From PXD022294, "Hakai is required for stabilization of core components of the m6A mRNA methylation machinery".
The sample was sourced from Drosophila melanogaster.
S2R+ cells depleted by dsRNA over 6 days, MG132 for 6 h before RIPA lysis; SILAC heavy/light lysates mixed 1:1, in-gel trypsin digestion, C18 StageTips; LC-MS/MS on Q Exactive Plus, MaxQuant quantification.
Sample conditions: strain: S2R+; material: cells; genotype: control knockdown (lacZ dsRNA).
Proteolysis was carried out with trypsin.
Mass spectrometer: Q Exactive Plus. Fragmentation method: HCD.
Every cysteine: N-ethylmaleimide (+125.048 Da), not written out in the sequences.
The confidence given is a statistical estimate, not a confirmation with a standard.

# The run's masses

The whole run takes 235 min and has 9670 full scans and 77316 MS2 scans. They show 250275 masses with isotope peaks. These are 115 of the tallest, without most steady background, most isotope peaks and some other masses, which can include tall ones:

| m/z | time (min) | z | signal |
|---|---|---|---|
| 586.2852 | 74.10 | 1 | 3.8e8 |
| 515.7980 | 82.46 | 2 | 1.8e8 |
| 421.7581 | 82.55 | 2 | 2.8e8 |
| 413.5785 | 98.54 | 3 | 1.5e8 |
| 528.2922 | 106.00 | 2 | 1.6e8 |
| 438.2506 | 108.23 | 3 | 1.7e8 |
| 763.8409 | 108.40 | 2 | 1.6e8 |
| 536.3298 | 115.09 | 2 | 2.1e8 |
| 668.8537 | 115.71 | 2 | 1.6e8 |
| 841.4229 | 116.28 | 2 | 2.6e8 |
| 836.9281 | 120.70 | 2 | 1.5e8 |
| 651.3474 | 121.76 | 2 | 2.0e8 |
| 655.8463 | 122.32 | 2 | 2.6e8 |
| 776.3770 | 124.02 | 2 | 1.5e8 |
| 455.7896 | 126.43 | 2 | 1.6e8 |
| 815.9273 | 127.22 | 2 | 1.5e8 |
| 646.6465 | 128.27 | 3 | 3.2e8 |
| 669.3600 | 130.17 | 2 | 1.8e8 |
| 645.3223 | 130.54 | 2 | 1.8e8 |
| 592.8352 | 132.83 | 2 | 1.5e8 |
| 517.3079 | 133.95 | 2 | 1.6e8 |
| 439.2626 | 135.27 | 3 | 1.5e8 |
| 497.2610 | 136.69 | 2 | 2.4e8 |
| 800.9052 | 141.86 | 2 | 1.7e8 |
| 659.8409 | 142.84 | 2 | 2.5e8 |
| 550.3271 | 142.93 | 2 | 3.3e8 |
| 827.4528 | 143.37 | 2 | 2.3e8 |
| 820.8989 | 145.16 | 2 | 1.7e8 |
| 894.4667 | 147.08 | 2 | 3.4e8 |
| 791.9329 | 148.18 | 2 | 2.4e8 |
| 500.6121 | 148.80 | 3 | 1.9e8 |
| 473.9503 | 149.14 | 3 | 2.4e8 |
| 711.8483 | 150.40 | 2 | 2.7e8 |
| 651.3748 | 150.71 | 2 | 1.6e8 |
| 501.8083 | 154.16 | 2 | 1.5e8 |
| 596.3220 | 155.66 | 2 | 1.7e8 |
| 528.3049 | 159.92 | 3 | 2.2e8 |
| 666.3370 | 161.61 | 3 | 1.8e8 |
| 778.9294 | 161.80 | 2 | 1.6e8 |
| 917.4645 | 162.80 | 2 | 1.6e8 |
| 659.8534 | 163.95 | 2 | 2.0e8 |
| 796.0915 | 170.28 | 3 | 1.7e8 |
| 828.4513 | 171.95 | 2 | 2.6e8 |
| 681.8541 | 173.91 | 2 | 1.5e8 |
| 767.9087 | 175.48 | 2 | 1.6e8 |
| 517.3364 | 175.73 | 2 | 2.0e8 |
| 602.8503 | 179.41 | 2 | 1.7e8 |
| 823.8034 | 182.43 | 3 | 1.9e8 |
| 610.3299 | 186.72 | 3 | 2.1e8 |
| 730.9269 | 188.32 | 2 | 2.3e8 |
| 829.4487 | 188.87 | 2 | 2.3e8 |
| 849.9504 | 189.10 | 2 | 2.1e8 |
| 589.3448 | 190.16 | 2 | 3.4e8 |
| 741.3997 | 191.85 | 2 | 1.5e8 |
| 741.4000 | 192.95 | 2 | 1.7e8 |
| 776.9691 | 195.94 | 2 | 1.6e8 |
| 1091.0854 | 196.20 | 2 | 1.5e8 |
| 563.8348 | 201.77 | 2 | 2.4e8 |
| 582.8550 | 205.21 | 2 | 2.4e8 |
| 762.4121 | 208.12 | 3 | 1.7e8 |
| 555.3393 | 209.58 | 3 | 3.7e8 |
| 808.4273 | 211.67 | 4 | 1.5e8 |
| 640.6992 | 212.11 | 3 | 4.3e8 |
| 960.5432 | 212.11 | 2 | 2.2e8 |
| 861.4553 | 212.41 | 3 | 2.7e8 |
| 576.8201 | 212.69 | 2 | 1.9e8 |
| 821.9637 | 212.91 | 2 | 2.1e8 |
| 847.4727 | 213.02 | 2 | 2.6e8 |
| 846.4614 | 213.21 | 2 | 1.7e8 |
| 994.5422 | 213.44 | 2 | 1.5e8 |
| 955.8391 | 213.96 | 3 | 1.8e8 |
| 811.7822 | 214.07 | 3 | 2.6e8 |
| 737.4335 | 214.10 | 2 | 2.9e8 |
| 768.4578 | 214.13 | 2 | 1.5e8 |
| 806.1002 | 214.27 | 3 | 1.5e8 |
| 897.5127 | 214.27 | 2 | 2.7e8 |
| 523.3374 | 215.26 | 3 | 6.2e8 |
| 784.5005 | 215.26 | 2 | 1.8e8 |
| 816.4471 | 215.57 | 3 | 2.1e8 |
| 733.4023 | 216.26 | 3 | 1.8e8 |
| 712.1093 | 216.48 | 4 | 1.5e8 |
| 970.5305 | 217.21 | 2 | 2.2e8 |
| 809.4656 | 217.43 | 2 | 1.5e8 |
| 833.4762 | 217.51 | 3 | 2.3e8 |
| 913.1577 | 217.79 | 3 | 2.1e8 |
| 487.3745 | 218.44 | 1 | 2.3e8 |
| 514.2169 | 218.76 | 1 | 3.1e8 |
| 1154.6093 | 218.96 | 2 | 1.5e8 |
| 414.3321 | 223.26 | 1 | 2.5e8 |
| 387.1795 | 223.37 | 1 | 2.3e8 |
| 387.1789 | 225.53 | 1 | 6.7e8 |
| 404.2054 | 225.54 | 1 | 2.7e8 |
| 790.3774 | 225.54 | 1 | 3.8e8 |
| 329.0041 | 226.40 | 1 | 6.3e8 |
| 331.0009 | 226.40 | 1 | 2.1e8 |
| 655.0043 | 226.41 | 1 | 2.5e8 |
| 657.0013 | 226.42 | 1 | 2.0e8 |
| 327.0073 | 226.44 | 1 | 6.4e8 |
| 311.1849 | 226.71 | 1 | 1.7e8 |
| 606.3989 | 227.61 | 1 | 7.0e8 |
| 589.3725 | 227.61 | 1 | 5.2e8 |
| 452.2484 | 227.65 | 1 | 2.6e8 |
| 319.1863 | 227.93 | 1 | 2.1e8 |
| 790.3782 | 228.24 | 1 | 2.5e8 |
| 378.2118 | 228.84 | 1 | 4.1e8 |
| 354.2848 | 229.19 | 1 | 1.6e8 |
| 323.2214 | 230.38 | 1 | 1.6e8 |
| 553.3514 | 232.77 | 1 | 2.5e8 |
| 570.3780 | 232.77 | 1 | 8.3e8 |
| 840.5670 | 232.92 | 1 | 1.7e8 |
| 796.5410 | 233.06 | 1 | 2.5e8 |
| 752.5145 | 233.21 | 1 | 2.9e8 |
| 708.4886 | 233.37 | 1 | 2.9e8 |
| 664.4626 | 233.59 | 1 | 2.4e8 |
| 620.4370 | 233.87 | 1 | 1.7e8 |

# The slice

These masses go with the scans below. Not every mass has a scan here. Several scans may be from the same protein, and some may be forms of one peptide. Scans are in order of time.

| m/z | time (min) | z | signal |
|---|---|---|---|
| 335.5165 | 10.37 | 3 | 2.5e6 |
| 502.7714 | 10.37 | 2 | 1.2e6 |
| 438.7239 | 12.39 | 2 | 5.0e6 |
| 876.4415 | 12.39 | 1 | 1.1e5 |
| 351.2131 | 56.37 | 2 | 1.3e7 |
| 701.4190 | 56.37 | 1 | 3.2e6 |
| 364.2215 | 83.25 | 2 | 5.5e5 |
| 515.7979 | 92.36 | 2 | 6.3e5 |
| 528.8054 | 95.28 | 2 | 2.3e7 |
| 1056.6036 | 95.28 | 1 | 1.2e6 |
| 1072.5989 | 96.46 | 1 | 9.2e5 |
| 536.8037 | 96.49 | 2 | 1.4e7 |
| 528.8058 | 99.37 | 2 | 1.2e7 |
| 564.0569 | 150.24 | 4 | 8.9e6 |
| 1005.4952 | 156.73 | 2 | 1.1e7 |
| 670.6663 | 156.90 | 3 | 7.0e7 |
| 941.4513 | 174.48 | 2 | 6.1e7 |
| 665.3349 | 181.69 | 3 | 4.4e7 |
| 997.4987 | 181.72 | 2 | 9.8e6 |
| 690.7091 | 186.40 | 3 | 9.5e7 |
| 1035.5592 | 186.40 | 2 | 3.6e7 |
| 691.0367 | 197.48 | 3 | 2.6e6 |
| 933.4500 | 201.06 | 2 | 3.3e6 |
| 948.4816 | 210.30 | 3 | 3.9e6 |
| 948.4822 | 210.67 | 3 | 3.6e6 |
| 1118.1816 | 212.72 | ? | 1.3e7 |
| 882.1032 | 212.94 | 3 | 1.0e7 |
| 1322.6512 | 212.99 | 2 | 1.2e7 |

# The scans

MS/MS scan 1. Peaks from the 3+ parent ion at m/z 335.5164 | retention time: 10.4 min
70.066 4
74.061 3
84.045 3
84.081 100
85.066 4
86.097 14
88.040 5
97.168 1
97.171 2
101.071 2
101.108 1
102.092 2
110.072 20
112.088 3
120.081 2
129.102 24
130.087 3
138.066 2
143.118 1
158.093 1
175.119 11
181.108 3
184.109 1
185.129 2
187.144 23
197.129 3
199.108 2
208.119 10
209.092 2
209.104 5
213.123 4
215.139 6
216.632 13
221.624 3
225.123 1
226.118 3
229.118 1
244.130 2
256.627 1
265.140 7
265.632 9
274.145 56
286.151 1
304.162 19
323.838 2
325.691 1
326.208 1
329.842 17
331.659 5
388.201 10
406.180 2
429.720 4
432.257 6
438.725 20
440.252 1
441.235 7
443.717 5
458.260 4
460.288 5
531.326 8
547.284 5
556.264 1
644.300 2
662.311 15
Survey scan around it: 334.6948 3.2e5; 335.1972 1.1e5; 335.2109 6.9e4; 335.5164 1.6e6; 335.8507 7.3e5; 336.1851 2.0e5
Ion assignments: 175.119 (y1) | 304.162 (y2) | 432.257 (y3) | 216.632 (y3 2+) | 547.284 (y4) | 274.145 (y4 2+) | 662.311 (y5) | 331.659 (y5 2+) | 388.201 (y6 2+) | 438.725 (y7 2+) | 458.260 (b4) | 158.093 (y1-NH3) | 286.151 (y2-H2O) | 208.119 (y3-NH3 2+) | 265.140 (y4-H2O 2+) | 265.632 (y4-NH3 2+) | 644.300 (y5-H2O) | 429.720 (y7-H2O 2+) | 213.123 (b2-NH3) | 326.208 (b3-NH3) | 440.252 (b4-H2O) | 441.235 (b4-NH3) | 556.264 (b5-NH3) | 101.108 (a1) | 329.842 (p-NH3 3+) | 187.144 (int TL-CO) | 197.129 (int TL-H2O) | 215.139 (int TL) | 229.118 (int LD) | 244.130 (int DK) | 74.061 (imm T) | 84.045 (imm E-H2O) | 84.081 (imm K-NH3) | 86.097 (imm L/I) | 88.040 (imm D) | 112.088 (imm R-NH3)
Potential peptides: {"KTLDDKER": "very strong"}
Protein: Alanine--tRNA ligase, cytoplasmic (AlaRS, Q9VLM8)

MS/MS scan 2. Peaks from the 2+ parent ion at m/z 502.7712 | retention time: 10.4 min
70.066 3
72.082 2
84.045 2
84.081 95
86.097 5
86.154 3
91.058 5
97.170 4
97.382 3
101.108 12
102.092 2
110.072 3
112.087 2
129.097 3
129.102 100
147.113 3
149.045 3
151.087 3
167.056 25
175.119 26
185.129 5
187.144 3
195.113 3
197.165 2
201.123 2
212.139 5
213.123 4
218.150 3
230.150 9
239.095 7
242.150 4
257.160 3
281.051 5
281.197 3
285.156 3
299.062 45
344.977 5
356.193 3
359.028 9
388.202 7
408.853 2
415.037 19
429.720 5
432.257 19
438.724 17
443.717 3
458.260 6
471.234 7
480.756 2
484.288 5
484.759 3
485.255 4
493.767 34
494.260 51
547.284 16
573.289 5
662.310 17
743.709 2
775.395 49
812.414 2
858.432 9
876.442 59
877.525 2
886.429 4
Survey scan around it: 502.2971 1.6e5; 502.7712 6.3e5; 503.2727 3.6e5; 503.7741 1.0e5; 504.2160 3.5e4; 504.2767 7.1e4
The same neutral mass as scan 1, at another charge and at about the same time. Shared peaks include scan 1's b4, y1, y3, y4, y5, y6 2+ and y7 2+.
Ion assignments: 175.119 (y1) | 432.257 (y3) | 547.284 (y4) | 662.310 (y5) | 775.395 (y6) | 388.202 (y6 2+) | 876.442 (y7) | 438.724 (y7 2+) | 230.150 (b2) | 458.260 (b4) | 573.289 (b5) | 858.432 (y7-H2O) | 429.720 (y7-H2O 2+) | 212.139 (b2-H2O) | 213.123 (b2-NH3) | 812.414 (b7-H2O) | 101.108 (a1) | 493.767 (p-H2O 2+) | 494.260 (p-NH3 2+) | 84.045 (imm E-H2O) | 84.081 (imm K-NH3) | 86.097 (imm L/I) | 112.087 (imm R-NH3)
Potential peptides: {"KTLDDKER": "very strong"}
Protein: Alanine--tRNA ligase, cytoplasmic (AlaRS, Q9VLM8)

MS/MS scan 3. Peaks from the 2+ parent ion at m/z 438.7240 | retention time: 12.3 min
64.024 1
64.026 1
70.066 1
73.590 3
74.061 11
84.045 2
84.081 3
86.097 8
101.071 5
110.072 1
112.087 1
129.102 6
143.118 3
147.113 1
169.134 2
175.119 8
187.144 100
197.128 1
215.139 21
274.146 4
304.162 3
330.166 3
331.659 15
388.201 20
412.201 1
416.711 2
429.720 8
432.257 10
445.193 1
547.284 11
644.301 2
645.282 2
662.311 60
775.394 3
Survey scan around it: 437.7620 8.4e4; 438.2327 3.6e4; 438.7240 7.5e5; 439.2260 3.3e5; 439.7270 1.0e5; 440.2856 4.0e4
Relative to scan 1, the neutral mass is about 128.09 Da lighter. Shared peaks include scan 1's y1, y2, y3, y4, y4 2+, y5, y5 2+ and y6 2+. Moved by the same mass: scan 1's b4 to 330.166 (b3 here).
Ion assignments: 175.119 (y1) | 304.162 (y2) | 432.257 (y3) | 547.284 (y4) | 274.146 (y4 2+) | 662.311 (y5) | 331.659 (y5 2+) | 775.394 (y6) | 388.201 (y6 2+) | 215.139 (b2) | 330.166 (b3) | 445.193 (b4) | 644.301 (y5-H2O) | 645.282 (y5-NH3) | 197.128 (b2-H2O) | 74.061 (a1) | 187.144 (a2) | 429.720 (p-H2O 2+) | 84.045 (imm E-H2O) | 84.081 (imm K-NH3) | 86.097 (imm L/I) | 112.087 (imm R-NH3)
Potential peptides: {"TLDDKER": "very strong"}
Protein: Alanine--tRNA ligase, cytoplasmic (AlaRS, Q9VLM8)

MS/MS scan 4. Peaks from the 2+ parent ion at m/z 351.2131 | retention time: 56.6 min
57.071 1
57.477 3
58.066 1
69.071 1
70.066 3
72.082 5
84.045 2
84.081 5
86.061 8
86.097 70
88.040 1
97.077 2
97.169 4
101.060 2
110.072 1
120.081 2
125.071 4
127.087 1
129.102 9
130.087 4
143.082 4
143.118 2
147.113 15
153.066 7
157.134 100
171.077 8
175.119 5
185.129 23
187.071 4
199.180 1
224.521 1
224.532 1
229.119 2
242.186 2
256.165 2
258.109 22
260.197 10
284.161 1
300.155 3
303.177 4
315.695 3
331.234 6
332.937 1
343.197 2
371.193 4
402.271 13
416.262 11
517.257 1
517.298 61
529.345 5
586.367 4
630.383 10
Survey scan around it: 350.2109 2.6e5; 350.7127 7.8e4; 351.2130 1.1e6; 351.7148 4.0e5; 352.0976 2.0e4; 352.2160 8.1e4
Ion assignments: 147.113 (y1) | 260.197 (y2) | 331.234 (y3) | 402.271 (y4) | 517.298 (y5) | 630.383 (y6) | 315.695 (y6 2+) | 185.129 (b2) | 300.155 (b3) | 371.193 (b4) | 129.102 (y1-H2O) | 130.087 (y1-NH3) | 242.186 (y2-H2O) | 157.134 (a2) | 343.197 (a4) | 143.082 (int AA) | 187.071 (int DA) | 229.119 (int LD) | 256.165 (int AAL) | 258.109 (int DAA) | 84.081 (imm K-NH3) | 86.097 (imm L/I) | 88.040 (imm D)
Potential peptides: {"ALDAALK": "very strong"}
Protein: Alanine--tRNA ligase, cytoplasmic (AlaRS, Q9VLM8)

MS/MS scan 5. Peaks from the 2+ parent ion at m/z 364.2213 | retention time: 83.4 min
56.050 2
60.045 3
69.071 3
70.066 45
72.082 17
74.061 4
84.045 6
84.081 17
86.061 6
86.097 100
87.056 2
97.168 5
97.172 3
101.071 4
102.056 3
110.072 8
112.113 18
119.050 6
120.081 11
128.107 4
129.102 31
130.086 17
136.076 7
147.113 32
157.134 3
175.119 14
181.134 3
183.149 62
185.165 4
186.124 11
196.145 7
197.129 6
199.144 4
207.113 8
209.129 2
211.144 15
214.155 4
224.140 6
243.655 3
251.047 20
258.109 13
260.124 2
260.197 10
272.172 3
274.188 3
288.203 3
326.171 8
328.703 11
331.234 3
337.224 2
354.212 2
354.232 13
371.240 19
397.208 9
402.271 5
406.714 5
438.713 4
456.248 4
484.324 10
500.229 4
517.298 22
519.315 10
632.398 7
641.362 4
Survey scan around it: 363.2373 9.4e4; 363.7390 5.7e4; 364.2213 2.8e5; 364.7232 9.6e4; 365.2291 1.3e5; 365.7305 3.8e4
Compared with scan 4, this peptide measures about 26.02 Da heavier. Shared peaks include scan 4's y1, y2, y3, y4 and y5. Shifted by that mass: scan 4's b2 to 211.144, b3 to 326.171, b4 to 397.208.
Ion assignments: 147.113 (y1) | 260.197 (y2) | 331.234 (y3) | 402.271 (y4) | 517.298 (y5) | 211.144 (b2) | 326.171 (b3) | 397.208 (b4) | 129.102 (y1-H2O) | 130.086 (y1-NH3) | 70.066 (a1) | 183.149 (a2) | 258.109 (int DAA) | 84.081 (imm K-NH3) | 86.097 (imm L/I)
Potential peptides: {"(+26.02)-ALDAALK": "strong"}
Protein: Alanine--tRNA ligase, cytoplasmic (AlaRS, Q9VLM8)

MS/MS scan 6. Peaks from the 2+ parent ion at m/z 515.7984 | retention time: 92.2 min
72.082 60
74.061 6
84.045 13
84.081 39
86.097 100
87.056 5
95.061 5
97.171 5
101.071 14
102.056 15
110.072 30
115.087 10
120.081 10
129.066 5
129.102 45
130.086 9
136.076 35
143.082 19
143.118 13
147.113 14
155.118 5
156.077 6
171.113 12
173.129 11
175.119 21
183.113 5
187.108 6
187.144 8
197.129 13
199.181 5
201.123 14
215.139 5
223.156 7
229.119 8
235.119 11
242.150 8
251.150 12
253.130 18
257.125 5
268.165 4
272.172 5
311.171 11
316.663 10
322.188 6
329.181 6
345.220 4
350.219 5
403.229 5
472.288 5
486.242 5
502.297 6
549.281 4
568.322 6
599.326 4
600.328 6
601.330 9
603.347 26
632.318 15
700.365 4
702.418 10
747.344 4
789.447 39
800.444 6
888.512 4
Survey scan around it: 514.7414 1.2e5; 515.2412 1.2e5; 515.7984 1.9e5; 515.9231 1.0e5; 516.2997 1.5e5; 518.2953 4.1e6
Ion assignments: 175.119 (y1) | 403.229 (y3) | 502.297 (y4) | 603.347 (y5) | 702.418 (y6) | 789.447 (y7) | 888.512 (y8) | 143.082 (b2) | 242.150 (b3) | 329.181 (b4) | 311.171 (b4-H2O) | 115.087 (a2) | 72.082 (imm V) | 74.061 (imm T) | 84.045 (imm E-H2O) | 102.056 (imm E)
Potential peptides: {"AAVSVTVVER": "very strong"}
Protein: Alanine--tRNA ligase, cytoplasmic (AlaRS, Q9VLM8)

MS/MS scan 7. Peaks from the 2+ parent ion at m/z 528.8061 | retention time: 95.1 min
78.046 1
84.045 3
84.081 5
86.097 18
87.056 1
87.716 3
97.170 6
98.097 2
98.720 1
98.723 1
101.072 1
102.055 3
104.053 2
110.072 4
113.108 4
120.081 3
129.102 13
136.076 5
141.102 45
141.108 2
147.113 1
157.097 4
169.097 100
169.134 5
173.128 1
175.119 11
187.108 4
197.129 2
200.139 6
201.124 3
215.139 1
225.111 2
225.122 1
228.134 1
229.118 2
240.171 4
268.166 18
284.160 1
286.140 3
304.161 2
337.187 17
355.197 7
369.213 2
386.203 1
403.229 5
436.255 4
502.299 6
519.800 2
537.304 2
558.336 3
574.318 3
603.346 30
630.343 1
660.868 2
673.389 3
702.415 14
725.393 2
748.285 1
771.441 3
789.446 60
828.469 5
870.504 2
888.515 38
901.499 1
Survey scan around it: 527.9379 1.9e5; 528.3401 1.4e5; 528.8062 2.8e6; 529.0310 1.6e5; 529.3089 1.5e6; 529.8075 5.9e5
Relative to scan 6, the neutral mass is about 26.02 Da heavier. Recurring here: that scan's y1, y3, y4, y5, y6, y7 and y8. Shifted by that mass: that scan's b2 to 169.097, b3 to 268.166, b4 to 355.197.
Ion assignments: 175.119 (y1) | 304.161 (y2) | 403.229 (y3) | 502.299 (y4) | 603.346 (y5) | 702.415 (y6) | 789.446 (y7) | 888.515 (y8) | 169.097 (b2) | 268.166 (b3) | 355.197 (b4) | 386.203 (y3-NH3) | 771.441 (y7-H2O) | 870.504 (y8-H2O) | 337.187 (b4-H2O) | 436.255 (b5-H2O) | 537.304 (b6-H2O) | 141.102 (a2) | 240.171 (a3) | 519.800 (p-H2O 2+) | 173.128 (int VT-CO) | 187.108 (int VS) | 201.124 (int VT) | 229.118 (int VE) | 84.045 (imm E-H2O) | 102.055 (imm E)
Potential peptides: {"(+26.02)-AAVSVTVVER": "strong"}
Protein: Alanine--tRNA ligase, cytoplasmic (AlaRS, Q9VLM8)

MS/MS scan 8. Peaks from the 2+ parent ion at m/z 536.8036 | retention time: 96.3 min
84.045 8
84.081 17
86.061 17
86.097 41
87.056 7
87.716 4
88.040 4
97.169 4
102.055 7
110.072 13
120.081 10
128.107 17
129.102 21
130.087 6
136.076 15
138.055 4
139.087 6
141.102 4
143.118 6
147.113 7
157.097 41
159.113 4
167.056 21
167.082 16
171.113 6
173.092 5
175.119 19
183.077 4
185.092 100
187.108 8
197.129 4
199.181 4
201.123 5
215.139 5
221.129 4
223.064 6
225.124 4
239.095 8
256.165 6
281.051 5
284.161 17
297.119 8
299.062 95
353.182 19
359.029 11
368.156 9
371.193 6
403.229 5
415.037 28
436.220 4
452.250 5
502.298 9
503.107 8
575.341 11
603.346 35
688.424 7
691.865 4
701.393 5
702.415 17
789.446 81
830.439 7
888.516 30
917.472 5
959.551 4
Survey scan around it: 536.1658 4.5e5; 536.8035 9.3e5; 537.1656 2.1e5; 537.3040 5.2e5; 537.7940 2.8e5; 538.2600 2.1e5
Against scan 6, this peptide measures about 42.01 Da heavier. Shared peaks include scan 6's y1, y3, y4, y5, y6, y7 and y8. Shifted by that mass: scan 6's b2 to 185.092, b3 to 284.161, b4 to 371.193.
Ion assignments: 175.119 (y1) | 403.229 (y3) | 502.298 (y4) | 603.346 (y5) | 702.415 (y6) | 789.446 (y7) | 888.516 (y8) | 959.551 (y9) | 185.092 (b2) | 284.161 (b3) | 371.193 (b4) | 167.082 (b2-H2O) | 353.182 (b4-H2O) | 452.250 (b5-H2O) | 86.061 (a1) | 157.097 (a2) | 256.165 (a3) | 143.118 (int AV-CO) | 159.113 (int VS-CO) | 171.113 (int AV) | 187.108 (int VS) | 201.123 (int VT) | 84.045 (imm E-H2O) | 102.055 (imm E)
Potential peptides: {"(+42.01)-AAVSVTVVER": "strong"}
Protein: Alanine--tRNA ligase, cytoplasmic (AlaRS, Q9VLM8)

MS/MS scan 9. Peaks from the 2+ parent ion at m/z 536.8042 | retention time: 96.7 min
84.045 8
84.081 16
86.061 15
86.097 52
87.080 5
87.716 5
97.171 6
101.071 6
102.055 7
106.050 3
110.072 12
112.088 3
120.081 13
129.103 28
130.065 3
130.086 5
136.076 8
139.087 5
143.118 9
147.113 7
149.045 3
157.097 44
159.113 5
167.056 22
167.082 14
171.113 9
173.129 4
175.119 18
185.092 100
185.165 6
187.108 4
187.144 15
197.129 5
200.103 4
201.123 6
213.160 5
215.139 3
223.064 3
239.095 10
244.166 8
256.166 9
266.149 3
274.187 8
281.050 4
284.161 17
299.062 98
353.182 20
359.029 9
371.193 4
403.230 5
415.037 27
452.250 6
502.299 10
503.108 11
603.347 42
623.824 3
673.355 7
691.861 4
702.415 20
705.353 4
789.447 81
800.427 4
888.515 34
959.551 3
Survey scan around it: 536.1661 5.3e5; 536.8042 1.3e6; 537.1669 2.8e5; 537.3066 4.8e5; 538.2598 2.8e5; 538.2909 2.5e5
The same precursor as scan 8 and at about the same time. Shared peaks include that scan's y1, y3, y4, y5, y6, y7, y8 and y9.
Ion assignments: 175.119 (y1) | 403.230 (y3) | 502.299 (y4) | 603.347 (y5) | 702.415 (y6) | 789.447 (y7) | 888.515 (y8) | 959.551 (y9) | 185.092 (b2) | 284.161 (b3) | 371.193 (b4) | 167.082 (b2-H2O) | 266.149 (b3-H2O) | 353.182 (b4-H2O) | 452.250 (b5-H2O) | 86.061 (a1) | 157.097 (a2) | 256.166 (a3) | 143.118 (int AV-CO) | 159.113 (int VS-CO) | 171.113 (int AV) | 173.129 (int VT-CO) | 187.108 (int VS) | 201.123 (int VT) | 84.045 (imm E-H2O) | 102.055 (imm E) | 112.088 (imm R-NH3)
Potential peptides: {"(+42.01)-AAVSVTVVER": "moderate"}
Protein: Alanine--tRNA ligase, cytoplasmic (AlaRS, Q9VLM8), if the peptide is right

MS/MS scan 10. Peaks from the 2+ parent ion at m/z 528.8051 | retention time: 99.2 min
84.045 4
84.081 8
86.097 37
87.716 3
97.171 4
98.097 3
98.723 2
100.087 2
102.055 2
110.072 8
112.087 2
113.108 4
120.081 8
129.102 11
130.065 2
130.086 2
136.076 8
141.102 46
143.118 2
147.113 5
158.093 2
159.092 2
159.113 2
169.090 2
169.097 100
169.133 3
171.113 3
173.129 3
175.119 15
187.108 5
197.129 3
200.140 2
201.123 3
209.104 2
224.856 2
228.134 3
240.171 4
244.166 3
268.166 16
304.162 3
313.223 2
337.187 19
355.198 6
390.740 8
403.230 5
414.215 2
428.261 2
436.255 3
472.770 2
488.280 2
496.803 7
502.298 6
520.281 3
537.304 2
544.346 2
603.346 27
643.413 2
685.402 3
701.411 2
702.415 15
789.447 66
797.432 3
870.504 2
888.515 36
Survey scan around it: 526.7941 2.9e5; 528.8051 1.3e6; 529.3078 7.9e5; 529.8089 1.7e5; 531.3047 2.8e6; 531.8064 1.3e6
The same precursor as scan 7, but 4 min later. Recurring here: that scan's y1, y2, y3, y4, y5, y6, y7 and y8.
Ion assignments: 175.119 (y1) | 304.162 (y2) | 403.230 (y3) | 502.298 (y4) | 603.346 (y5) | 702.415 (y6) | 789.447 (y7) | 888.515 (y8) | 169.097 (b2) | 268.166 (b3) | 355.198 (b4) | 158.093 (y1-NH3) | 870.504 (y8-H2O) | 337.187 (b4-H2O) | 436.255 (b5-H2O) | 537.304 (b6-H2O) | 141.102 (a2) | 240.171 (a3) | 143.118 (int AV-CO) | 159.113 (int VS-CO) | 171.113 (int AV) | 173.129 (int VT-CO) | 187.108 (int VS) | 201.123 (int VT) | 84.045 (imm E-H2O) | 102.055 (imm E) | 112.087 (imm R-NH3)
Potential peptides: {"(+26.02)-AAVSVTVVER": "moderate"}
Protein: Alanine--tRNA ligase, cytoplasmic (AlaRS, Q9VLM8), if the peptide is right

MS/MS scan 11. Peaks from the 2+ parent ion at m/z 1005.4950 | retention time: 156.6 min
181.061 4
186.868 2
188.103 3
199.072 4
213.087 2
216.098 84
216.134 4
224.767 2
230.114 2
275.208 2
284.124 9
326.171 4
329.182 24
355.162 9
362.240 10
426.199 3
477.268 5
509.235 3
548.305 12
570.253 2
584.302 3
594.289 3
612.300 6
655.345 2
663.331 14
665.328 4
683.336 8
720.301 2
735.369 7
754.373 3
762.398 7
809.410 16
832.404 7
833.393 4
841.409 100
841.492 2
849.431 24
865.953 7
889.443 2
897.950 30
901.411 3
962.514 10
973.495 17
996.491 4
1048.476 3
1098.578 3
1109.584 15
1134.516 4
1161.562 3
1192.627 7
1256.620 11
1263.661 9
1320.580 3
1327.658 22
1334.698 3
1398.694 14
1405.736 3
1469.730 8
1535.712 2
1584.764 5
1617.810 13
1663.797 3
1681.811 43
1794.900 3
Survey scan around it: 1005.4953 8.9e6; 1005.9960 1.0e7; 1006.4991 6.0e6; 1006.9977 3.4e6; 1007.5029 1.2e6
Ion assignments: 275.208 (y2) | 362.240 (y3) | 477.268 (y4) | 548.305 (y5) | 663.331 (y6) | 762.398 (y7) | 849.431 (y8) | 962.514 (y9) | 1109.584 (y10) | 1256.620 (y11) | 1327.658 (y12) | 1398.694 (y13) | 1469.730 (y14) | 735.369 (y14 2+) | 1584.764 (y15) | 1681.811 (y16) | 841.409 (y16 2+) | 1794.900 (y17) | 897.950 (y17 2+) | 216.098 (b2) | 329.182 (b3) | 612.300 (b6) | 683.336 (b7) | 754.373 (b8) | 901.411 (b9) | 1048.476 (b10) | 1161.562 (b11) | 832.404 (y8-NH3) | 1192.627 (y11-CH4SO) | 1263.661 (y12-CH4SO) | 1334.698 (y13-CH4SO) | 1405.736 (y14-CH4SO) | 1617.810 (y16-CH4SO) | 1663.797 (y16-H2O) | 809.410 (y16-CH4SO 2+) | 865.953 (y17-CH4SO 2+) | 889.443 (y17-NH3 2+) | 199.072 (b2-NH3) | 594.289 (b6-H2O) | 665.328 (b7-H2O) | 188.103 (a2) | 584.302 (a6) | 655.345 (a7) | 973.495 (p-CH4SO 2+) | 996.491 (p-H2O 2+) | 213.087 (int PD) | 216.134 (int SK) | 284.124 (int PDA) | 326.171 (int LPD) | 355.162 (int PDAA) | 426.199 (int PDAAA)
Potential peptides: {"SQLPDAAAM(+15.99)FLSVDADSKK": "very strong"}
Protein: Alanine--tRNA ligase, cytoplasmic (AlaRS, Q9VLM8)

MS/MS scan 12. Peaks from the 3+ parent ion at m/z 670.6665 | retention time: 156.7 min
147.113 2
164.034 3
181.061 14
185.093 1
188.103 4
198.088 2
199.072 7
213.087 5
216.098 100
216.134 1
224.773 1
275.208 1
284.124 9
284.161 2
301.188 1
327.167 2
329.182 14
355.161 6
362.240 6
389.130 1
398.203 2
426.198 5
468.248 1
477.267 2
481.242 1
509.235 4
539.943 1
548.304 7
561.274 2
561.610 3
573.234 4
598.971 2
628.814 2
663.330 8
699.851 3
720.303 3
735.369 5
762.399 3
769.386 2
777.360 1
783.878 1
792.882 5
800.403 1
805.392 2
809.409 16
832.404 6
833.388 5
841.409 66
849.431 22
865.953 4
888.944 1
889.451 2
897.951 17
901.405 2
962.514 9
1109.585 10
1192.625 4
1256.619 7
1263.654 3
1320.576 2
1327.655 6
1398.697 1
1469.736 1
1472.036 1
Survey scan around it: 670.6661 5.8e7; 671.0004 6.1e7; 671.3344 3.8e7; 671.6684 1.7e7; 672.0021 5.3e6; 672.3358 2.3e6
The same neutral mass as scan 11, in a different charge state and at about the same time. The peaks in common include that scan's y10, y11, y12, y13, y14, y14 2+, y16 2+ and y17 2+.
Ion assignments: 147.113 (y1) | 275.208 (y2) | 362.240 (y3) | 477.267 (y4) | 548.304 (y5) | 663.330 (y6) | 762.399 (y7) | 849.431 (y8) | 962.514 (y9) | 1109.585 (y10) | 1256.619 (y11) | 628.814 (y11 2+) | 1327.655 (y12) | 1398.697 (y13) | 699.851 (y13 2+) | 1469.736 (y14) | 735.369 (y14 2+) | 792.882 (y15 2+) | 841.409 (y16 2+) | 561.274 (y16 3+) | 897.951 (y17 2+) | 598.971 (y17 3+) | 216.098 (b2) | 329.182 (b3) | 901.405 (b9) | 832.404 (y8-NH3) | 1192.625 (y11-CH4SO) | 1263.654 (y12-CH4SO) | 783.878 (y15-H2O 2+) | 809.409 (y16-CH4SO 2+) | 865.953 (y17-CH4SO 2+) | 888.944 (y17-H2O 2+) | 198.088 (b2-H2O) | 199.072 (b2-NH3) | 188.103 (a2) | 301.188 (a3) | 185.093 (int PD-CO) | 213.087 (int PD) | 216.134 (int SK) | 284.124 (int PDA) | 355.161 (int PDAA) | 389.130 (int DADS) | 426.198 (int PDAAA) | 573.234 (int PDAAAM(+15.99)) | 561.610 (y16 3+ isotope) | 889.451 (y17-H2O 2+ isotope)
Potential peptides: {"SQLPDAAAM(+15.99)FLSVDADSKK": "very strong"}
Protein: Alanine--tRNA ligase, cytoplasmic (AlaRS, Q9VLM8)

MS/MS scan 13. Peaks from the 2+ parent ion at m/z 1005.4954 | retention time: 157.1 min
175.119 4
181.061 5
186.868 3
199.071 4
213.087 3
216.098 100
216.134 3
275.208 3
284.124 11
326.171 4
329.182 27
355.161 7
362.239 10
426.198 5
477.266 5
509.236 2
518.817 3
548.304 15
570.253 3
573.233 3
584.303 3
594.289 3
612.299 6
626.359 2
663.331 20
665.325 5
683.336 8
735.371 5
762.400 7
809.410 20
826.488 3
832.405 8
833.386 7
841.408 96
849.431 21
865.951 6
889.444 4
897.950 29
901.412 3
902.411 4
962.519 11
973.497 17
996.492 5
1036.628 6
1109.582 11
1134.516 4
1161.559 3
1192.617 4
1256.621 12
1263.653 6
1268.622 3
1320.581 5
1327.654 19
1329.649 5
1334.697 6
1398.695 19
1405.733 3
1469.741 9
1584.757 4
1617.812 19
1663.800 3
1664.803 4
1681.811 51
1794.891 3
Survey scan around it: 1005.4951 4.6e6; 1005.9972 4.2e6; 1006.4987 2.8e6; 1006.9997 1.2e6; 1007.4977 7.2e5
The same precursor as scan 11 and at about the same time. The peaks in common include scan 11's y13, y14, y14 2+, y15, y16, y16 2+, y17 and y17 2+.
Ion assignments: 275.208 (y2) | 362.239 (y3) | 477.266 (y4) | 548.304 (y5) | 663.331 (y6) | 762.400 (y7) | 849.431 (y8) | 962.519 (y9) | 1109.582 (y10) | 1256.621 (y11) | 1327.654 (y12) | 1398.695 (y13) | 1469.741 (y14) | 735.371 (y14 2+) | 1584.757 (y15) | 1681.811 (y16) | 841.408 (y16 2+) | 1794.891 (y17) | 897.950 (y17 2+) | 216.098 (b2) | 329.182 (b3) | 612.299 (b6) | 683.336 (b7) | 901.412 (b9) | 1161.559 (b11) | 832.405 (y8-NH3) | 1192.617 (y11-CH4SO) | 1263.653 (y12-CH4SO) | 1334.697 (y13-CH4SO) | 1405.733 (y14-CH4SO) | 1617.812 (y16-CH4SO) | 1663.800 (y16-H2O) | 809.410 (y16-CH4SO 2+) | 865.951 (y17-CH4SO 2+) | 889.444 (y17-NH3 2+) | 199.071 (b2-NH3) | 594.289 (b6-H2O) | 665.325 (b7-H2O) | 1329.649 (b13-H2O) | 584.303 (a6) | 973.497 (p-CH4SO 2+) | 996.492 (p-H2O 2+) | 213.087 (int PD) | 216.134 (int SK) | 284.124 (int PDA) | 326.171 (int LPD) | 355.161 (int PDAA) | 426.198 (int PDAAA) | 573.233 (int PDAAAM(+15.99)) | 1664.803 (y16-H2O isotope)
Potential peptides: {"SQLPDAAAM(+15.99)FLSVDADSKK": "very strong"}
Protein: Alanine--tRNA ligase, cytoplasmic (AlaRS, Q9VLM8)

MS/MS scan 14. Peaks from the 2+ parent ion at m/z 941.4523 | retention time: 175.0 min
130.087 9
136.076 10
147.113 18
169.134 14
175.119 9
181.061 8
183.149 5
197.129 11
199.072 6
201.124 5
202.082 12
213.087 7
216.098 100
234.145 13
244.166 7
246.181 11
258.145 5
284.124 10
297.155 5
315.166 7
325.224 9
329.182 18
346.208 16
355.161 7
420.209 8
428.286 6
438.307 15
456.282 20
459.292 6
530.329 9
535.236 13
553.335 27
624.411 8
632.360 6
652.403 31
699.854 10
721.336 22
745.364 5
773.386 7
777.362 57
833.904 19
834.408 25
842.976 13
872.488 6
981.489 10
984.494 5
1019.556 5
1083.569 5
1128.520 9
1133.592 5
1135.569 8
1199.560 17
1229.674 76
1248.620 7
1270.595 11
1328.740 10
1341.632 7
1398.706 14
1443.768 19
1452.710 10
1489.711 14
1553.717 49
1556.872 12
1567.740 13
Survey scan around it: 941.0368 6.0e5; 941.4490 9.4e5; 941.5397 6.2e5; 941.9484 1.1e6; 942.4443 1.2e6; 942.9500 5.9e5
Relative to scan 11, the neutral mass is about 128.09 Da lighter. Shared peaks include that scan's b2 and b3. Moved by the same mass: that scan's y5 to 420.209 (y4 here), y6 to 535.236 (y5 here), y8 to 721.336 (y7 here), y10 to 981.489 (y9 here), y11 to 1128.520 (y10 here).
Ion assignments: 147.113 (y1) | 234.145 (y2) | 420.209 (y4) | 535.236 (y5) | 721.336 (y7) | 981.489 (y9) | 1128.520 (y10) | 1199.560 (y11) | 1270.595 (y12) | 1341.632 (y13) | 1553.717 (y15) | 777.362 (y15 2+) | 833.904 (y16 2+) | 216.098 (b2) | 329.182 (b3) | 130.087 (y1-NH3) | 1135.569 (y11-CH4SO) | 1489.711 (y15-CH4SO) | 745.364 (y15-CH4SO 2+) | 199.072 (b2-NH3) | 201.124 (int LS) | 213.087 (int PD) | 284.124 (int PDA) | 355.161 (int PDAA) | 834.408 (y16 2+ isotope)
Potential peptides: {"SQLPDAAAM(+15.99)FLSVDADSK": "very strong"}
Protein: Alanine--tRNA ligase, cytoplasmic (AlaRS, Q9VLM8)
Another precursor seems to contribute: NSIDGFDNFDNIALAQK/2 at m/z 941.45, with 202.082 (b2) | 315.166 (b3) | 346.208 (y3) | 459.292 (y4) | 530.329 (y5) | 872.488 (y8) | 1019.556 (y9) | 1133.592 (y10) | 1248.620 (y11) | 1452.710 (y13) | 1567.740 (y14)

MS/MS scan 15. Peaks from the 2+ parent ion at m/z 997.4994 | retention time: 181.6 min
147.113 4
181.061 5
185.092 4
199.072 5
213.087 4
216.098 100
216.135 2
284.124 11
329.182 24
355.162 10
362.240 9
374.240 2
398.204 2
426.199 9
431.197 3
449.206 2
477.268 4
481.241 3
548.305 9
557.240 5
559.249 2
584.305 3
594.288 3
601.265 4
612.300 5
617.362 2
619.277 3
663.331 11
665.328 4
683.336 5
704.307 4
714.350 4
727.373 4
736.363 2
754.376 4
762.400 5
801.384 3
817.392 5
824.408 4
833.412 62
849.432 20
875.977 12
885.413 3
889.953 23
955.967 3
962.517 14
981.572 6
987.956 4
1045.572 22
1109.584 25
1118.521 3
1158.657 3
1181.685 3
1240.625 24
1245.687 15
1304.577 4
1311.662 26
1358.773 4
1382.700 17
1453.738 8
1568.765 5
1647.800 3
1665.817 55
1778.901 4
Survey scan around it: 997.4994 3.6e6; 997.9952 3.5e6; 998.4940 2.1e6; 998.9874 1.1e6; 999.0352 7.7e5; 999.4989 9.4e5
Relative to scan 11, the neutral mass is about 15.99 Da lighter. Recurring here: that scan's y3, y4, y5, y6, y7, y8, y9 and y10. Moved by the same mass: that scan's b9 to 885.413, y11 to 1240.625, y12 to 1311.662, y13 to 1382.700, y14 to 1453.738.
Ion assignments: 147.113 (y1) | 362.240 (y3) | 477.268 (y4) | 548.305 (y5) | 663.331 (y6) | 762.400 (y7) | 849.432 (y8) | 962.517 (y9) | 1109.584 (y10) | 1240.625 (y11) | 1311.662 (y12) | 1382.700 (y13) | 1453.738 (y14) | 727.373 (y14 2+) | 1568.765 (y15) | 1665.817 (y16) | 833.412 (y16 2+) | 1778.901 (y17) | 889.953 (y17 2+) | 216.098 (b2) | 329.182 (b3) | 612.300 (b6) | 683.336 (b7) | 754.376 (b8) | 885.413 (b9) | 1647.800 (y16-H2O) | 824.408 (y16-H2O 2+) | 199.072 (b2-NH3) | 594.288 (b6-H2O) | 665.328 (b7-H2O) | 736.363 (b8-H2O) | 584.305 (a6) | 185.092 (int PD-CO) | 213.087 (int PD) | 216.135 (int SK) | 284.124 (int PDA) | 355.162 (int PDAA) | 426.199 (int PDAAA) | 557.240 (int PDAAAM)
Potential peptides: {"SQLPDAAAMFLSVDADSKK": "very strong"}
Protein: Alanine--tRNA ligase, cytoplasmic (AlaRS, Q9VLM8)
Another precursor seems to contribute: SITM(+15.99)STISLPAM(+15.99)LSGVNLK/2 at m/z 998.03, with 374.240 (y3) | 449.206 (b4) | 617.362 (y6) | 1045.572 (y10) | 1158.657 (y11) | 1245.687 (y12) | 1358.773 (y13)

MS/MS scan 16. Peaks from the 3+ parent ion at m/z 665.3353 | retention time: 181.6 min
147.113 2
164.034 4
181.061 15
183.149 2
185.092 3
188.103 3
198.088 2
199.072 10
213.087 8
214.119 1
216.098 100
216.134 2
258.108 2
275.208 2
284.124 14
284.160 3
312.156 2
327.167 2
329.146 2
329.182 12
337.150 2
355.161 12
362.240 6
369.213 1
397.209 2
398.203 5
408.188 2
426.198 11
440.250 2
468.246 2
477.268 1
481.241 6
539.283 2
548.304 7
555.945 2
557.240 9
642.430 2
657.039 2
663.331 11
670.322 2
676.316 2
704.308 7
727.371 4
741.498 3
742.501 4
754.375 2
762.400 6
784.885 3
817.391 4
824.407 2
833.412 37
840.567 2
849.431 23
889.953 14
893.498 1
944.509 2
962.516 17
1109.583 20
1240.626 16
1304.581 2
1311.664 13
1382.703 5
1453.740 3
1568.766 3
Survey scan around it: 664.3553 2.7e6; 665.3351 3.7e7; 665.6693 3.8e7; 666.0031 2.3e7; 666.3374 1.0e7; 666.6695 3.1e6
Same neutral mass as scan 15, at another charge and at about the same time. Recurring here: scan 15's y11, y12, y13, y14, y14 2+, y15, y16 2+ and y17 2+.
Ion assignments: 147.113 (y1) | 275.208 (y2) | 362.240 (y3) | 477.268 (y4) | 548.304 (y5) | 663.331 (y6) | 762.400 (y7) | 849.431 (y8) | 962.516 (y9) | 1109.583 (y10) | 1240.626 (y11) | 1311.664 (y12) | 1382.703 (y13) | 1453.740 (y14) | 727.371 (y14 2+) | 1568.766 (y15) | 784.885 (y15 2+) | 833.412 (y16 2+) | 555.945 (y16 3+) | 889.953 (y17 2+) | 216.098 (b2) | 329.182 (b3) | 754.375 (b8) | 944.509 (y9-H2O) | 824.407 (y16-H2O 2+) | 198.088 (b2-H2O) | 199.072 (b2-NH3) | 312.156 (b3-NH3) | 188.103 (a2) | 185.092 (int PD-CO) | 213.087 (int PD) | 214.119 (int AAA) | 216.134 (int SK) | 258.108 (int DAA) | 284.124 (int PDA) | 329.146 (int DAAA) | 355.161 (int PDAA) | 397.209 (int LPDA) | 426.198 (int PDAAA) | 557.240 (int PDAAAM)
Potential peptides: {"SQLPDAAAMFLSVDADSKK": "very strong"}
Protein: Alanine--tRNA ligase, cytoplasmic (AlaRS, Q9VLM8)

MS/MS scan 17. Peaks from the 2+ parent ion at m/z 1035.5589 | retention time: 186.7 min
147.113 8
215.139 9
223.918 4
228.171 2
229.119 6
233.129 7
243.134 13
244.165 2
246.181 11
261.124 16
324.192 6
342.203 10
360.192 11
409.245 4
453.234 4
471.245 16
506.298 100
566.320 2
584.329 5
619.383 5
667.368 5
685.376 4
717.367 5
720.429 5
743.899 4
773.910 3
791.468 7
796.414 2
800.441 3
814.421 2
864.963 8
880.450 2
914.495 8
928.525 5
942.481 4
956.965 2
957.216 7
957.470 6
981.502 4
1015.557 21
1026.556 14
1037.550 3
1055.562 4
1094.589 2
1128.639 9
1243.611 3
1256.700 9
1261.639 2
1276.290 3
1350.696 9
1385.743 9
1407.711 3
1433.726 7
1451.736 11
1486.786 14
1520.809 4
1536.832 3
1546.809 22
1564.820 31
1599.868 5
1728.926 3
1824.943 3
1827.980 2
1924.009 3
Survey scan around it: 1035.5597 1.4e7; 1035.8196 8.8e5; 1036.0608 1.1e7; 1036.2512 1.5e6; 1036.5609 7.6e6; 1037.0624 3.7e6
Ion assignments: 147.113 (y1) | 246.181 (y2) | 409.245 (y3) | 506.298 (y4) | 619.383 (y5) | 720.429 (y6) | 791.468 (y7) | 928.525 (y8) | 1015.557 (y9) | 1128.639 (y10) | 1256.700 (y11) | 1385.743 (y12) | 1486.786 (y13) | 743.899 (y13 2+) | 1599.868 (y14) | 800.441 (y14 2+) | 1728.926 (y15) | 864.963 (y15 2+) | 1827.980 (y16) | 914.495 (y16 2+) | 243.134 (b2) | 342.203 (b3) | 471.245 (b4) | 584.329 (b5) | 685.376 (b6) | 814.421 (b7) | 942.481 (b8) | 1055.562 (b9) | 1350.696 (b12) | 1451.736 (b13) | 1564.820 (b14) | 1824.943 (b16) | 1924.009 (b17) | 228.171 (y2-H2O) | 324.192 (b3-H2O) | 453.234 (b4-H2O) | 566.320 (b5-H2O) | 667.368 (b6-H2O) | 796.414 (b7-H2O) | 1037.550 (b9-H2O) | 1261.639 (b11-H2O) | 1433.726 (b13-H2O) | 717.367 (b13-H2O 2+) | 1546.809 (b14-H2O) | 773.910 (b14-H2O 2+) | 215.139 (a2) | 1536.832 (a14) | 1026.556 (p-H2O 2+) | 229.119 (int VE) | 233.129 (int PY-CO) | 261.124 (int PY) | 360.192 (int PYV)
Potential peptides: {"EIVELTEQISHATIPYVK": "very strong"}
Protein: Alanine--tRNA ligase, cytoplasmic (AlaRS, Q9VLM8)

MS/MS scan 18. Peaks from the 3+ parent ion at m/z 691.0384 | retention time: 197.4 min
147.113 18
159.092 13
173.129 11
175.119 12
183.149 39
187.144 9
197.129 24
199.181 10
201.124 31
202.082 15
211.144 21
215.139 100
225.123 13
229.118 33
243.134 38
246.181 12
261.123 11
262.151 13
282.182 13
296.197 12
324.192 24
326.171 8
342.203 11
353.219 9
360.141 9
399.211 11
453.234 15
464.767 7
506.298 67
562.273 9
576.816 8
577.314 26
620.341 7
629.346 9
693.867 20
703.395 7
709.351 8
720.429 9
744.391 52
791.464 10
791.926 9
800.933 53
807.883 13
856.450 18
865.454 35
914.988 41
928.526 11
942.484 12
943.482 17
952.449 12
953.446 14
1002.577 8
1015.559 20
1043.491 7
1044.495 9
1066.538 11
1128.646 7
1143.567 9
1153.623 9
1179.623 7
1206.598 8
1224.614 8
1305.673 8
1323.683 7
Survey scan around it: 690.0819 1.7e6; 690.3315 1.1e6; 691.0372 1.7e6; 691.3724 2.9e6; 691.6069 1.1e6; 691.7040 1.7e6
Relative to scan 17, the neutral mass is about 0.99 Da heavier. Recurring here: scan 17's y1, y2, y4, y6, y7, y8, y9 and y10. Shifted by that mass, divided by the ion's charge: scan 17's y13 2+ to 744.391, y14 2+ to 800.933, y15 2+ to 865.454, y16 2+ to 914.988.
Ion assignments: 147.113 (y1) | 246.181 (y2) | 506.298 (y4) | 720.429 (y6) | 791.464 (y7) | 928.526 (y8) | 464.767 (y8 2+) | 1015.559 (y9) | 1128.646 (y10) | 629.346 (y11 2+) | 693.867 (y12 2+) | 744.391 (y13 2+) | 800.933 (y14 2+) | 865.454 (y15 2+) | 914.988 (y16 2+) | 243.134 (b2) | 342.203 (b3) | 620.341 (y11-H2O 2+) | 791.926 (y14-H2O 2+) | 856.450 (y15-H2O 2+) | 225.123 (b2-H2O) | 324.192 (b3-H2O) | 453.234 (b4-H2O) | 215.139 (a2) | 173.129 (int IS-CO) | 183.149 (int IP-CO) | 201.124 (int IS) | 211.144 (int IP) | 229.118 (int VE) | 261.123 (int PY) | 360.141 (int TEQ(+0.98))
Potential peptides: {"EIVELTEQ(+0.98)ISHATIPYVK": "very strong"}
Protein: Alanine--tRNA ligase, cytoplasmic (AlaRS, Q9VLM8)

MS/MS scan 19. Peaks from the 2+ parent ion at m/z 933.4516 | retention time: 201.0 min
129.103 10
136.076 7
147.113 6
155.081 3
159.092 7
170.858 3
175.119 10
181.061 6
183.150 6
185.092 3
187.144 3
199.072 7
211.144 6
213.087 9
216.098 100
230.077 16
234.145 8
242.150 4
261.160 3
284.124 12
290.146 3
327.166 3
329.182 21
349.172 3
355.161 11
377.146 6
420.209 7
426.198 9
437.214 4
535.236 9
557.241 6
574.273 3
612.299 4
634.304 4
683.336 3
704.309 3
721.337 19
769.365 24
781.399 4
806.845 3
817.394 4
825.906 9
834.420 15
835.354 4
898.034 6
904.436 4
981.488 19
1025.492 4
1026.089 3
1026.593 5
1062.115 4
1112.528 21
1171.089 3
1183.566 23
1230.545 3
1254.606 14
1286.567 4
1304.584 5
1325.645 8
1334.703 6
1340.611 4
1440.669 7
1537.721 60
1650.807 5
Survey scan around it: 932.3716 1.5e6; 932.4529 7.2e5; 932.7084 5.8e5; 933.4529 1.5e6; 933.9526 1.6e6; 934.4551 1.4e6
Compared with scan 14, this peptide measures about 16.00 Da lighter. Recurring here: scan 14's b2, b3, y1, y2, y4, y5, y7 and y9. Moved by the same mass: scan 14's y10 to 1112.528, y11 to 1183.566, y12 to 1254.606, y13 to 1325.645, y15 to 1537.721.
Ion assignments: 147.113 (y1) | 234.145 (y2) | 349.172 (y3) | 420.209 (y4) | 535.236 (y5) | 634.304 (y6) | 721.337 (y7) | 834.420 (y8) | 981.488 (y9) | 1112.528 (y10) | 1183.566 (y11) | 1254.606 (y12) | 1325.645 (y13) | 1440.669 (y14) | 1537.721 (y15) | 769.365 (y15 2+) | 1650.807 (y16) | 825.906 (y16 2+) | 216.098 (b2) | 329.182 (b3) | 612.299 (b6) | 683.336 (b7) | 129.103 (y1-H2O) | 704.309 (y7-NH3) | 817.394 (y8-NH3) | 199.072 (b2-NH3) | 183.150 (int LP-CO) | 185.092 (int PD-CO) | 211.144 (int LP) | 213.087 (int PD) | 242.150 (int QL) | 261.160 (int FL) | 284.124 (int PDA) | 355.161 (int PDAA) | 426.198 (int PDAAA) | 557.241 (int PDAAAM)
Potential peptides: {"SQLPDAAAMFLSVDADSK": "very strong"}
Protein: Alanine--tRNA ligase, cytoplasmic (AlaRS, Q9VLM8)

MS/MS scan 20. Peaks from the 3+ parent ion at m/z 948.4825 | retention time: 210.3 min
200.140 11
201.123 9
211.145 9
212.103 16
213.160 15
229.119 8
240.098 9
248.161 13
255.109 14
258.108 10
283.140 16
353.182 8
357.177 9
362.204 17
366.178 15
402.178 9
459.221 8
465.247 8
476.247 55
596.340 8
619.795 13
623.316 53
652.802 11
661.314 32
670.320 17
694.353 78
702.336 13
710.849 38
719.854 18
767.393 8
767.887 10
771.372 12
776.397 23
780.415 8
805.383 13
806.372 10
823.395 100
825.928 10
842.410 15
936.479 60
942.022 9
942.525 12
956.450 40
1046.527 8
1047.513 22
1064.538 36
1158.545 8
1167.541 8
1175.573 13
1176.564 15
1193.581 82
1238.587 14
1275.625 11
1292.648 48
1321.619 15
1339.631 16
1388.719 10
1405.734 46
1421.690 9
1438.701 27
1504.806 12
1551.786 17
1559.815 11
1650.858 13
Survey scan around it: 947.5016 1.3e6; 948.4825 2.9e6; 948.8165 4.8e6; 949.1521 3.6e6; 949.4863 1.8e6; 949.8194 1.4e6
Ion assignments: 248.161 (y2) | 362.204 (y3) | 476.247 (y4) | 623.316 (y5) | 694.353 (y6) | 823.395 (y7) | 936.479 (y8) | 1064.538 (y9) | 1193.581 (y10) | 1292.648 (y11) | 1405.734 (y12) | 1504.806 (y13) | 200.140 (b2) | 771.372 (b6) | 842.410 (b7) | 956.450 (b8) | 1167.541 (b10) | 1238.587 (b11) | 619.795 (b11 2+) | 1339.631 (b12) | 670.320 (b12 2+) | 1438.701 (b13) | 719.854 (b13 2+) | 1551.786 (b14) | 776.397 (b14 2+) | 1650.858 (b15) | 825.928 (b15 2+) | 459.221 (y4-NH3) | 805.383 (y7-H2O) | 806.372 (y7-NH3) | 1046.527 (y9-H2O) | 1047.513 (y9-NH3) | 1175.573 (y10-H2O) | 1176.564 (y10-NH3) | 1275.625 (y11-NH3) | 1388.719 (y12-NH3) | 1321.619 (b12-H2O) | 661.314 (b12-H2O 2+) | 710.849 (b13-H2O 2+) | 767.393 (b14-H2O 2+) | 767.887 (b14-NH3 2+) | 201.123 (int TV) | 212.103 (int NP) | 213.160 (int VL) | 229.119 (int VE) | 240.098 (int EQ-H2O) | 258.108 (int EQ) | 283.140 (int ANP) | 357.177 (int VEQ) | 596.340 (int PNATVL)
Potential peptides: {"AKTLCEANPNATVLVEQLEAFNNTK": "very strong"}
Protein: Alanine--tRNA ligase, cytoplasmic (AlaRS, Q9VLM8)

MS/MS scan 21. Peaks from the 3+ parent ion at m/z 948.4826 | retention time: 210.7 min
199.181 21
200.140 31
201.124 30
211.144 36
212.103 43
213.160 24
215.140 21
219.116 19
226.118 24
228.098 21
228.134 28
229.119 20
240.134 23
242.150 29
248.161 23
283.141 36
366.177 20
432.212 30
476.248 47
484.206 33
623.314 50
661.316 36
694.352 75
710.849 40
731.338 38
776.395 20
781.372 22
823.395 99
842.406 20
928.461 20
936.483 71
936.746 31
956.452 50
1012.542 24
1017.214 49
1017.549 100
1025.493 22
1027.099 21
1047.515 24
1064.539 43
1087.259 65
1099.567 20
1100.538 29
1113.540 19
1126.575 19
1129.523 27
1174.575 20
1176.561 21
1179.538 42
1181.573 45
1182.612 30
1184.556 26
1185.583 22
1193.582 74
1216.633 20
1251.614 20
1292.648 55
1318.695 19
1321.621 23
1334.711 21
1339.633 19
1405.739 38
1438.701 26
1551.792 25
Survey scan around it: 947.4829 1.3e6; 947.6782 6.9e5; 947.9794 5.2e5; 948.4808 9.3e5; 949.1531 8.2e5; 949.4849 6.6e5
The same precursor as scan 20 and at about the same time. Shared peaks include that scan's y5, y6, y7, y8, y9, y10, y11 and y12.
Ion assignments: 248.161 (y2) | 476.248 (y4) | 623.314 (y5) | 694.352 (y6) | 823.395 (y7) | 936.483 (y8) | 1064.539 (y9) | 1193.582 (y10) | 1292.648 (y11) | 1405.739 (y12) | 200.140 (b2) | 842.406 (b7) | 956.452 (b8) | 1339.633 (b12) | 1438.701 (b13) | 1551.792 (b14) | 776.395 (b14 2+) | 1047.515 (y9-NH3) | 1176.561 (y10-NH3) | 1321.621 (b12-H2O) | 661.316 (b12-H2O 2+) | 710.849 (b13-H2O 2+) | 928.461 (a8) | 201.124 (int TV) | 212.103 (int NP) | 213.160 (int VL) | 215.140 (int TL) | 229.119 (int VE) | 242.150 (int QL) | 283.141 (int ANP)
Potential peptides: {"AKTLCEANPNATVLVEQLEAFNNTK": "very strong"}
Protein: Alanine--tRNA ligase, cytoplasmic (AlaRS, Q9VLM8)

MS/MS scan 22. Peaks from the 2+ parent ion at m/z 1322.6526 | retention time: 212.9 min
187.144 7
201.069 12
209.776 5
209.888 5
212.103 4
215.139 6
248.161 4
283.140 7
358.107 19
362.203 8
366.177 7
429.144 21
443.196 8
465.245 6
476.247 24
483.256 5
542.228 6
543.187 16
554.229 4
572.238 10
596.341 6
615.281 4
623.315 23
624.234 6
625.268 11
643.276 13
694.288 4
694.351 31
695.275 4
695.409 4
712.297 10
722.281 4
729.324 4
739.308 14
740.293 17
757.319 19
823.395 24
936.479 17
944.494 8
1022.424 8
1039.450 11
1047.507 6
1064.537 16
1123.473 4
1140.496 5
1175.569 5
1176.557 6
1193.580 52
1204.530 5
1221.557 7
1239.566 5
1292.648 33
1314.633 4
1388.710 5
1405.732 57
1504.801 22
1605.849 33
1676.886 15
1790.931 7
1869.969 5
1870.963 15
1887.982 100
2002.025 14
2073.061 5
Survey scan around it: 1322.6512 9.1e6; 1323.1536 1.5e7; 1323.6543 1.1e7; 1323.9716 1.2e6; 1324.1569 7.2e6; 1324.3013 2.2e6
Against scan 20, this peptide measures about 199.14 Da lighter. Recurring here: that scan's y6, y7, y8, y9, y10, y11, y12 and y13. Moved by the same mass: scan 20's b6 to 572.238 (b4 here), b7 to 643.276 (b5 here), b8 to 757.319 (b6 here), b11 to 1039.450 (b9 here), b12 to 1140.496 (b10 here).
Ion assignments: 248.161 (y2) | 362.203 (y3) | 476.247 (y4) | 623.315 (y5) | 694.351 (y6) | 823.395 (y7) | 936.479 (y8) | 1064.537 (y9) | 1193.580 (y10) | 1292.648 (y11) | 1405.732 (y12) | 1504.801 (y13) | 1605.849 (y14) | 1676.886 (y15) | 1790.931 (y16) | 1887.982 (y17) | 944.494 (y17 2+) | 2002.025 (y18) | 2073.061 (y19) | 215.139 (b2) | 443.196 (b3) | 572.238 (b4) | 643.276 (b5) | 757.319 (b6) | 1039.450 (b9) | 1140.496 (b10) | 1239.566 (b11) | 1047.507 (y9-NH3) | 1175.569 (y10-H2O) | 1176.557 (y10-NH3) | 1388.710 (y12-NH3) | 1869.969 (y17-H2O) | 1870.963 (y17-NH3) | 554.229 (b4-H2O) | 625.268 (b5-H2O) | 739.308 (b6-H2O) | 740.293 (b6-NH3) | 1022.424 (b9-NH3) | 1123.473 (b10-NH3) | 1221.557 (b11-H2O) | 187.144 (a2) | 615.281 (a5) | 729.324 (a6) | 212.103 (int NP) | 283.140 (int ANP) | 358.107 (int CE) | 429.144 (int CEA) | 483.256 (int PNATV) | 542.228 (int LCEA) | 543.187 (int CEAN) | 596.341 (int PNATVL)
Potential peptides: {"TLCEANPNATVLVEQLEAFNNTK": "very strong"}
Protein: Alanine--tRNA ligase, cytoplasmic (AlaRS, Q9VLM8)

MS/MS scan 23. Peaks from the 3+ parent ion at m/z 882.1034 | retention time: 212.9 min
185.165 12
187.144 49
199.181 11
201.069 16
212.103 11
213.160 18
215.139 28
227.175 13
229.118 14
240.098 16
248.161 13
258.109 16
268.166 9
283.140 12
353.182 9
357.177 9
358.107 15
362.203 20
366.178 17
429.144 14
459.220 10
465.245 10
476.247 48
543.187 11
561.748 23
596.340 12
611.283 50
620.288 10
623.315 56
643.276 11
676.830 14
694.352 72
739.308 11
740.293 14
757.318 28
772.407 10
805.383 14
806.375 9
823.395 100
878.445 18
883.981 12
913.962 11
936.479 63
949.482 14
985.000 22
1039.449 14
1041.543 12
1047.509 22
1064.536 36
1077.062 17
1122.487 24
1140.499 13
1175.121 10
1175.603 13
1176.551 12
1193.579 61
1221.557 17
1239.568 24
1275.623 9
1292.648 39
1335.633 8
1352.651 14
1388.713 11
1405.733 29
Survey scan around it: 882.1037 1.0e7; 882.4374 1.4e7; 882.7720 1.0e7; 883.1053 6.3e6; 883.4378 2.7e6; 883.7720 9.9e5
Same neutral mass as scan 22, in a different charge state and at about the same time. Recurring here: scan 22's y5, y6, y7, y8, y9, y10, y11 and y12.
Ion assignments: 248.161 (y2) | 362.203 (y3) | 476.247 (y4) | 623.315 (y5) | 694.352 (y6) | 823.395 (y7) | 936.479 (y8) | 1064.536 (y9) | 1193.579 (y10) | 1292.648 (y11) | 1405.733 (y12) | 215.139 (b2) | 643.276 (b5) | 757.318 (b6) | 1039.449 (b9) | 1140.499 (b10) | 1239.568 (b11) | 1352.651 (b12) | 459.220 (y4-NH3) | 805.383 (y7-H2O) | 806.375 (y7-NH3) | 1047.509 (y9-NH3) | 1176.551 (y10-NH3) | 1275.623 (y11-NH3) | 1388.713 (y12-NH3) | 739.308 (b6-H2O) | 740.293 (b6-NH3) | 1122.487 (b10-H2O) | 1221.557 (b11-H2O) | 1335.633 (b12-NH3) | 187.144 (a2) | 185.165 (int VL-CO) | 212.103 (int NP) | 213.160 (int VL) | 229.118 (int VE) | 240.098 (int EQ-H2O) | 258.109 (int EQ) | 283.140 (int ANP) | 357.177 (int VEQ) | 358.107 (int CE) | 429.144 (int CEA) | 543.187 (int CEAN) | 596.340 (int PNATVL)
Potential peptides: {"TLCEANPNATVLVEQLEAFNNTK": "very strong"}
Protein: Alanine--tRNA ligase, cytoplasmic (AlaRS, Q9VLM8)

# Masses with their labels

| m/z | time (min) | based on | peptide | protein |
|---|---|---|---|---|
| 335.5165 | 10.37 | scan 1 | KTLDDKER | AlaRS |
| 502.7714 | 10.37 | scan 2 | KTLDDKER | AlaRS |
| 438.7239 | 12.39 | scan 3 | TLDDKER | AlaRS |
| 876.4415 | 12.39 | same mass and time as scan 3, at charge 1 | TLDDKER | AlaRS |
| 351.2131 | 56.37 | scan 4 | ALDAALK | AlaRS |
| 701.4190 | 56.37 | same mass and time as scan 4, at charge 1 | ALDAALK | AlaRS |
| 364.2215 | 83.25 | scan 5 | (+26.02)-ALDAALK | AlaRS |
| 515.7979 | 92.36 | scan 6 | AAVSVTVVER | AlaRS |
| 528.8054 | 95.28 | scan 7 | (+26.02)-AAVSVTVVER | AlaRS |
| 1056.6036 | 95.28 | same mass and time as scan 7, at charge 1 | (+26.02)-AAVSVTVVER | AlaRS |
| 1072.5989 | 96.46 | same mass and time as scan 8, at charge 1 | (+42.01)-AAVSVTVVER | AlaRS |
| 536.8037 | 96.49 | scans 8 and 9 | (+42.01)-AAVSVTVVER | AlaRS |
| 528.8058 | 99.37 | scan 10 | (+26.02)-AAVSVTVVER (uncertain) | AlaRS, if the peptide is right |
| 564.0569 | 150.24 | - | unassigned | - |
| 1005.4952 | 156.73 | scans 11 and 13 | SQLPDAAAM(+15.99)FLSVDADSKK | AlaRS |
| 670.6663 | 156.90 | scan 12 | SQLPDAAAM(+15.99)FLSVDADSKK | AlaRS |
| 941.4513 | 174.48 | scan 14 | SQLPDAAAM(+15.99)FLSVDADSK | AlaRS |
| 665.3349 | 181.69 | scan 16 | SQLPDAAAMFLSVDADSKK | AlaRS |
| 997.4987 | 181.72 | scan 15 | SQLPDAAAMFLSVDADSKK | AlaRS |
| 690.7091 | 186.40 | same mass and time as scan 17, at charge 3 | EIVELTEQISHATIPYVK | AlaRS |
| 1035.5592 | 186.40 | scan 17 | EIVELTEQISHATIPYVK | AlaRS |
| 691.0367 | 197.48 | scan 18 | EIVELTEQ(+0.98)ISHATIPYVK | AlaRS |
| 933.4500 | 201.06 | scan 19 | SQLPDAAAMFLSVDADSK | AlaRS |
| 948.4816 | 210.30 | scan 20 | AKTLCEANPNATVLVEQLEAFNNTK | AlaRS |
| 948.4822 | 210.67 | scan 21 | AKTLCEANPNATVLVEQLEAFNNTK | AlaRS |
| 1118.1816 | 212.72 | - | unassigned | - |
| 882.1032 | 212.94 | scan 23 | TLCEANPNATVLVEQLEAFNNTK | AlaRS |
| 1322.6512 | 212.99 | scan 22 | TLCEANPNATVLVEQLEAFNNTK | AlaRS |

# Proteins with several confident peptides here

- Scans 1, 2, 3, 4, 5, 6, 7, 8, 11, 12, 13, 14, 15, 16, 17, 18, 19, 20, 21, 22 and 23: 9 peptides of Alanine--tRNA ligase, cytoplasmic (AlaRS, Q9VLM8). These scans cover residues 796-813, 826-833, 837-878 and 882-900 of its 966 residues. Scans 9 and 10 may belong here too.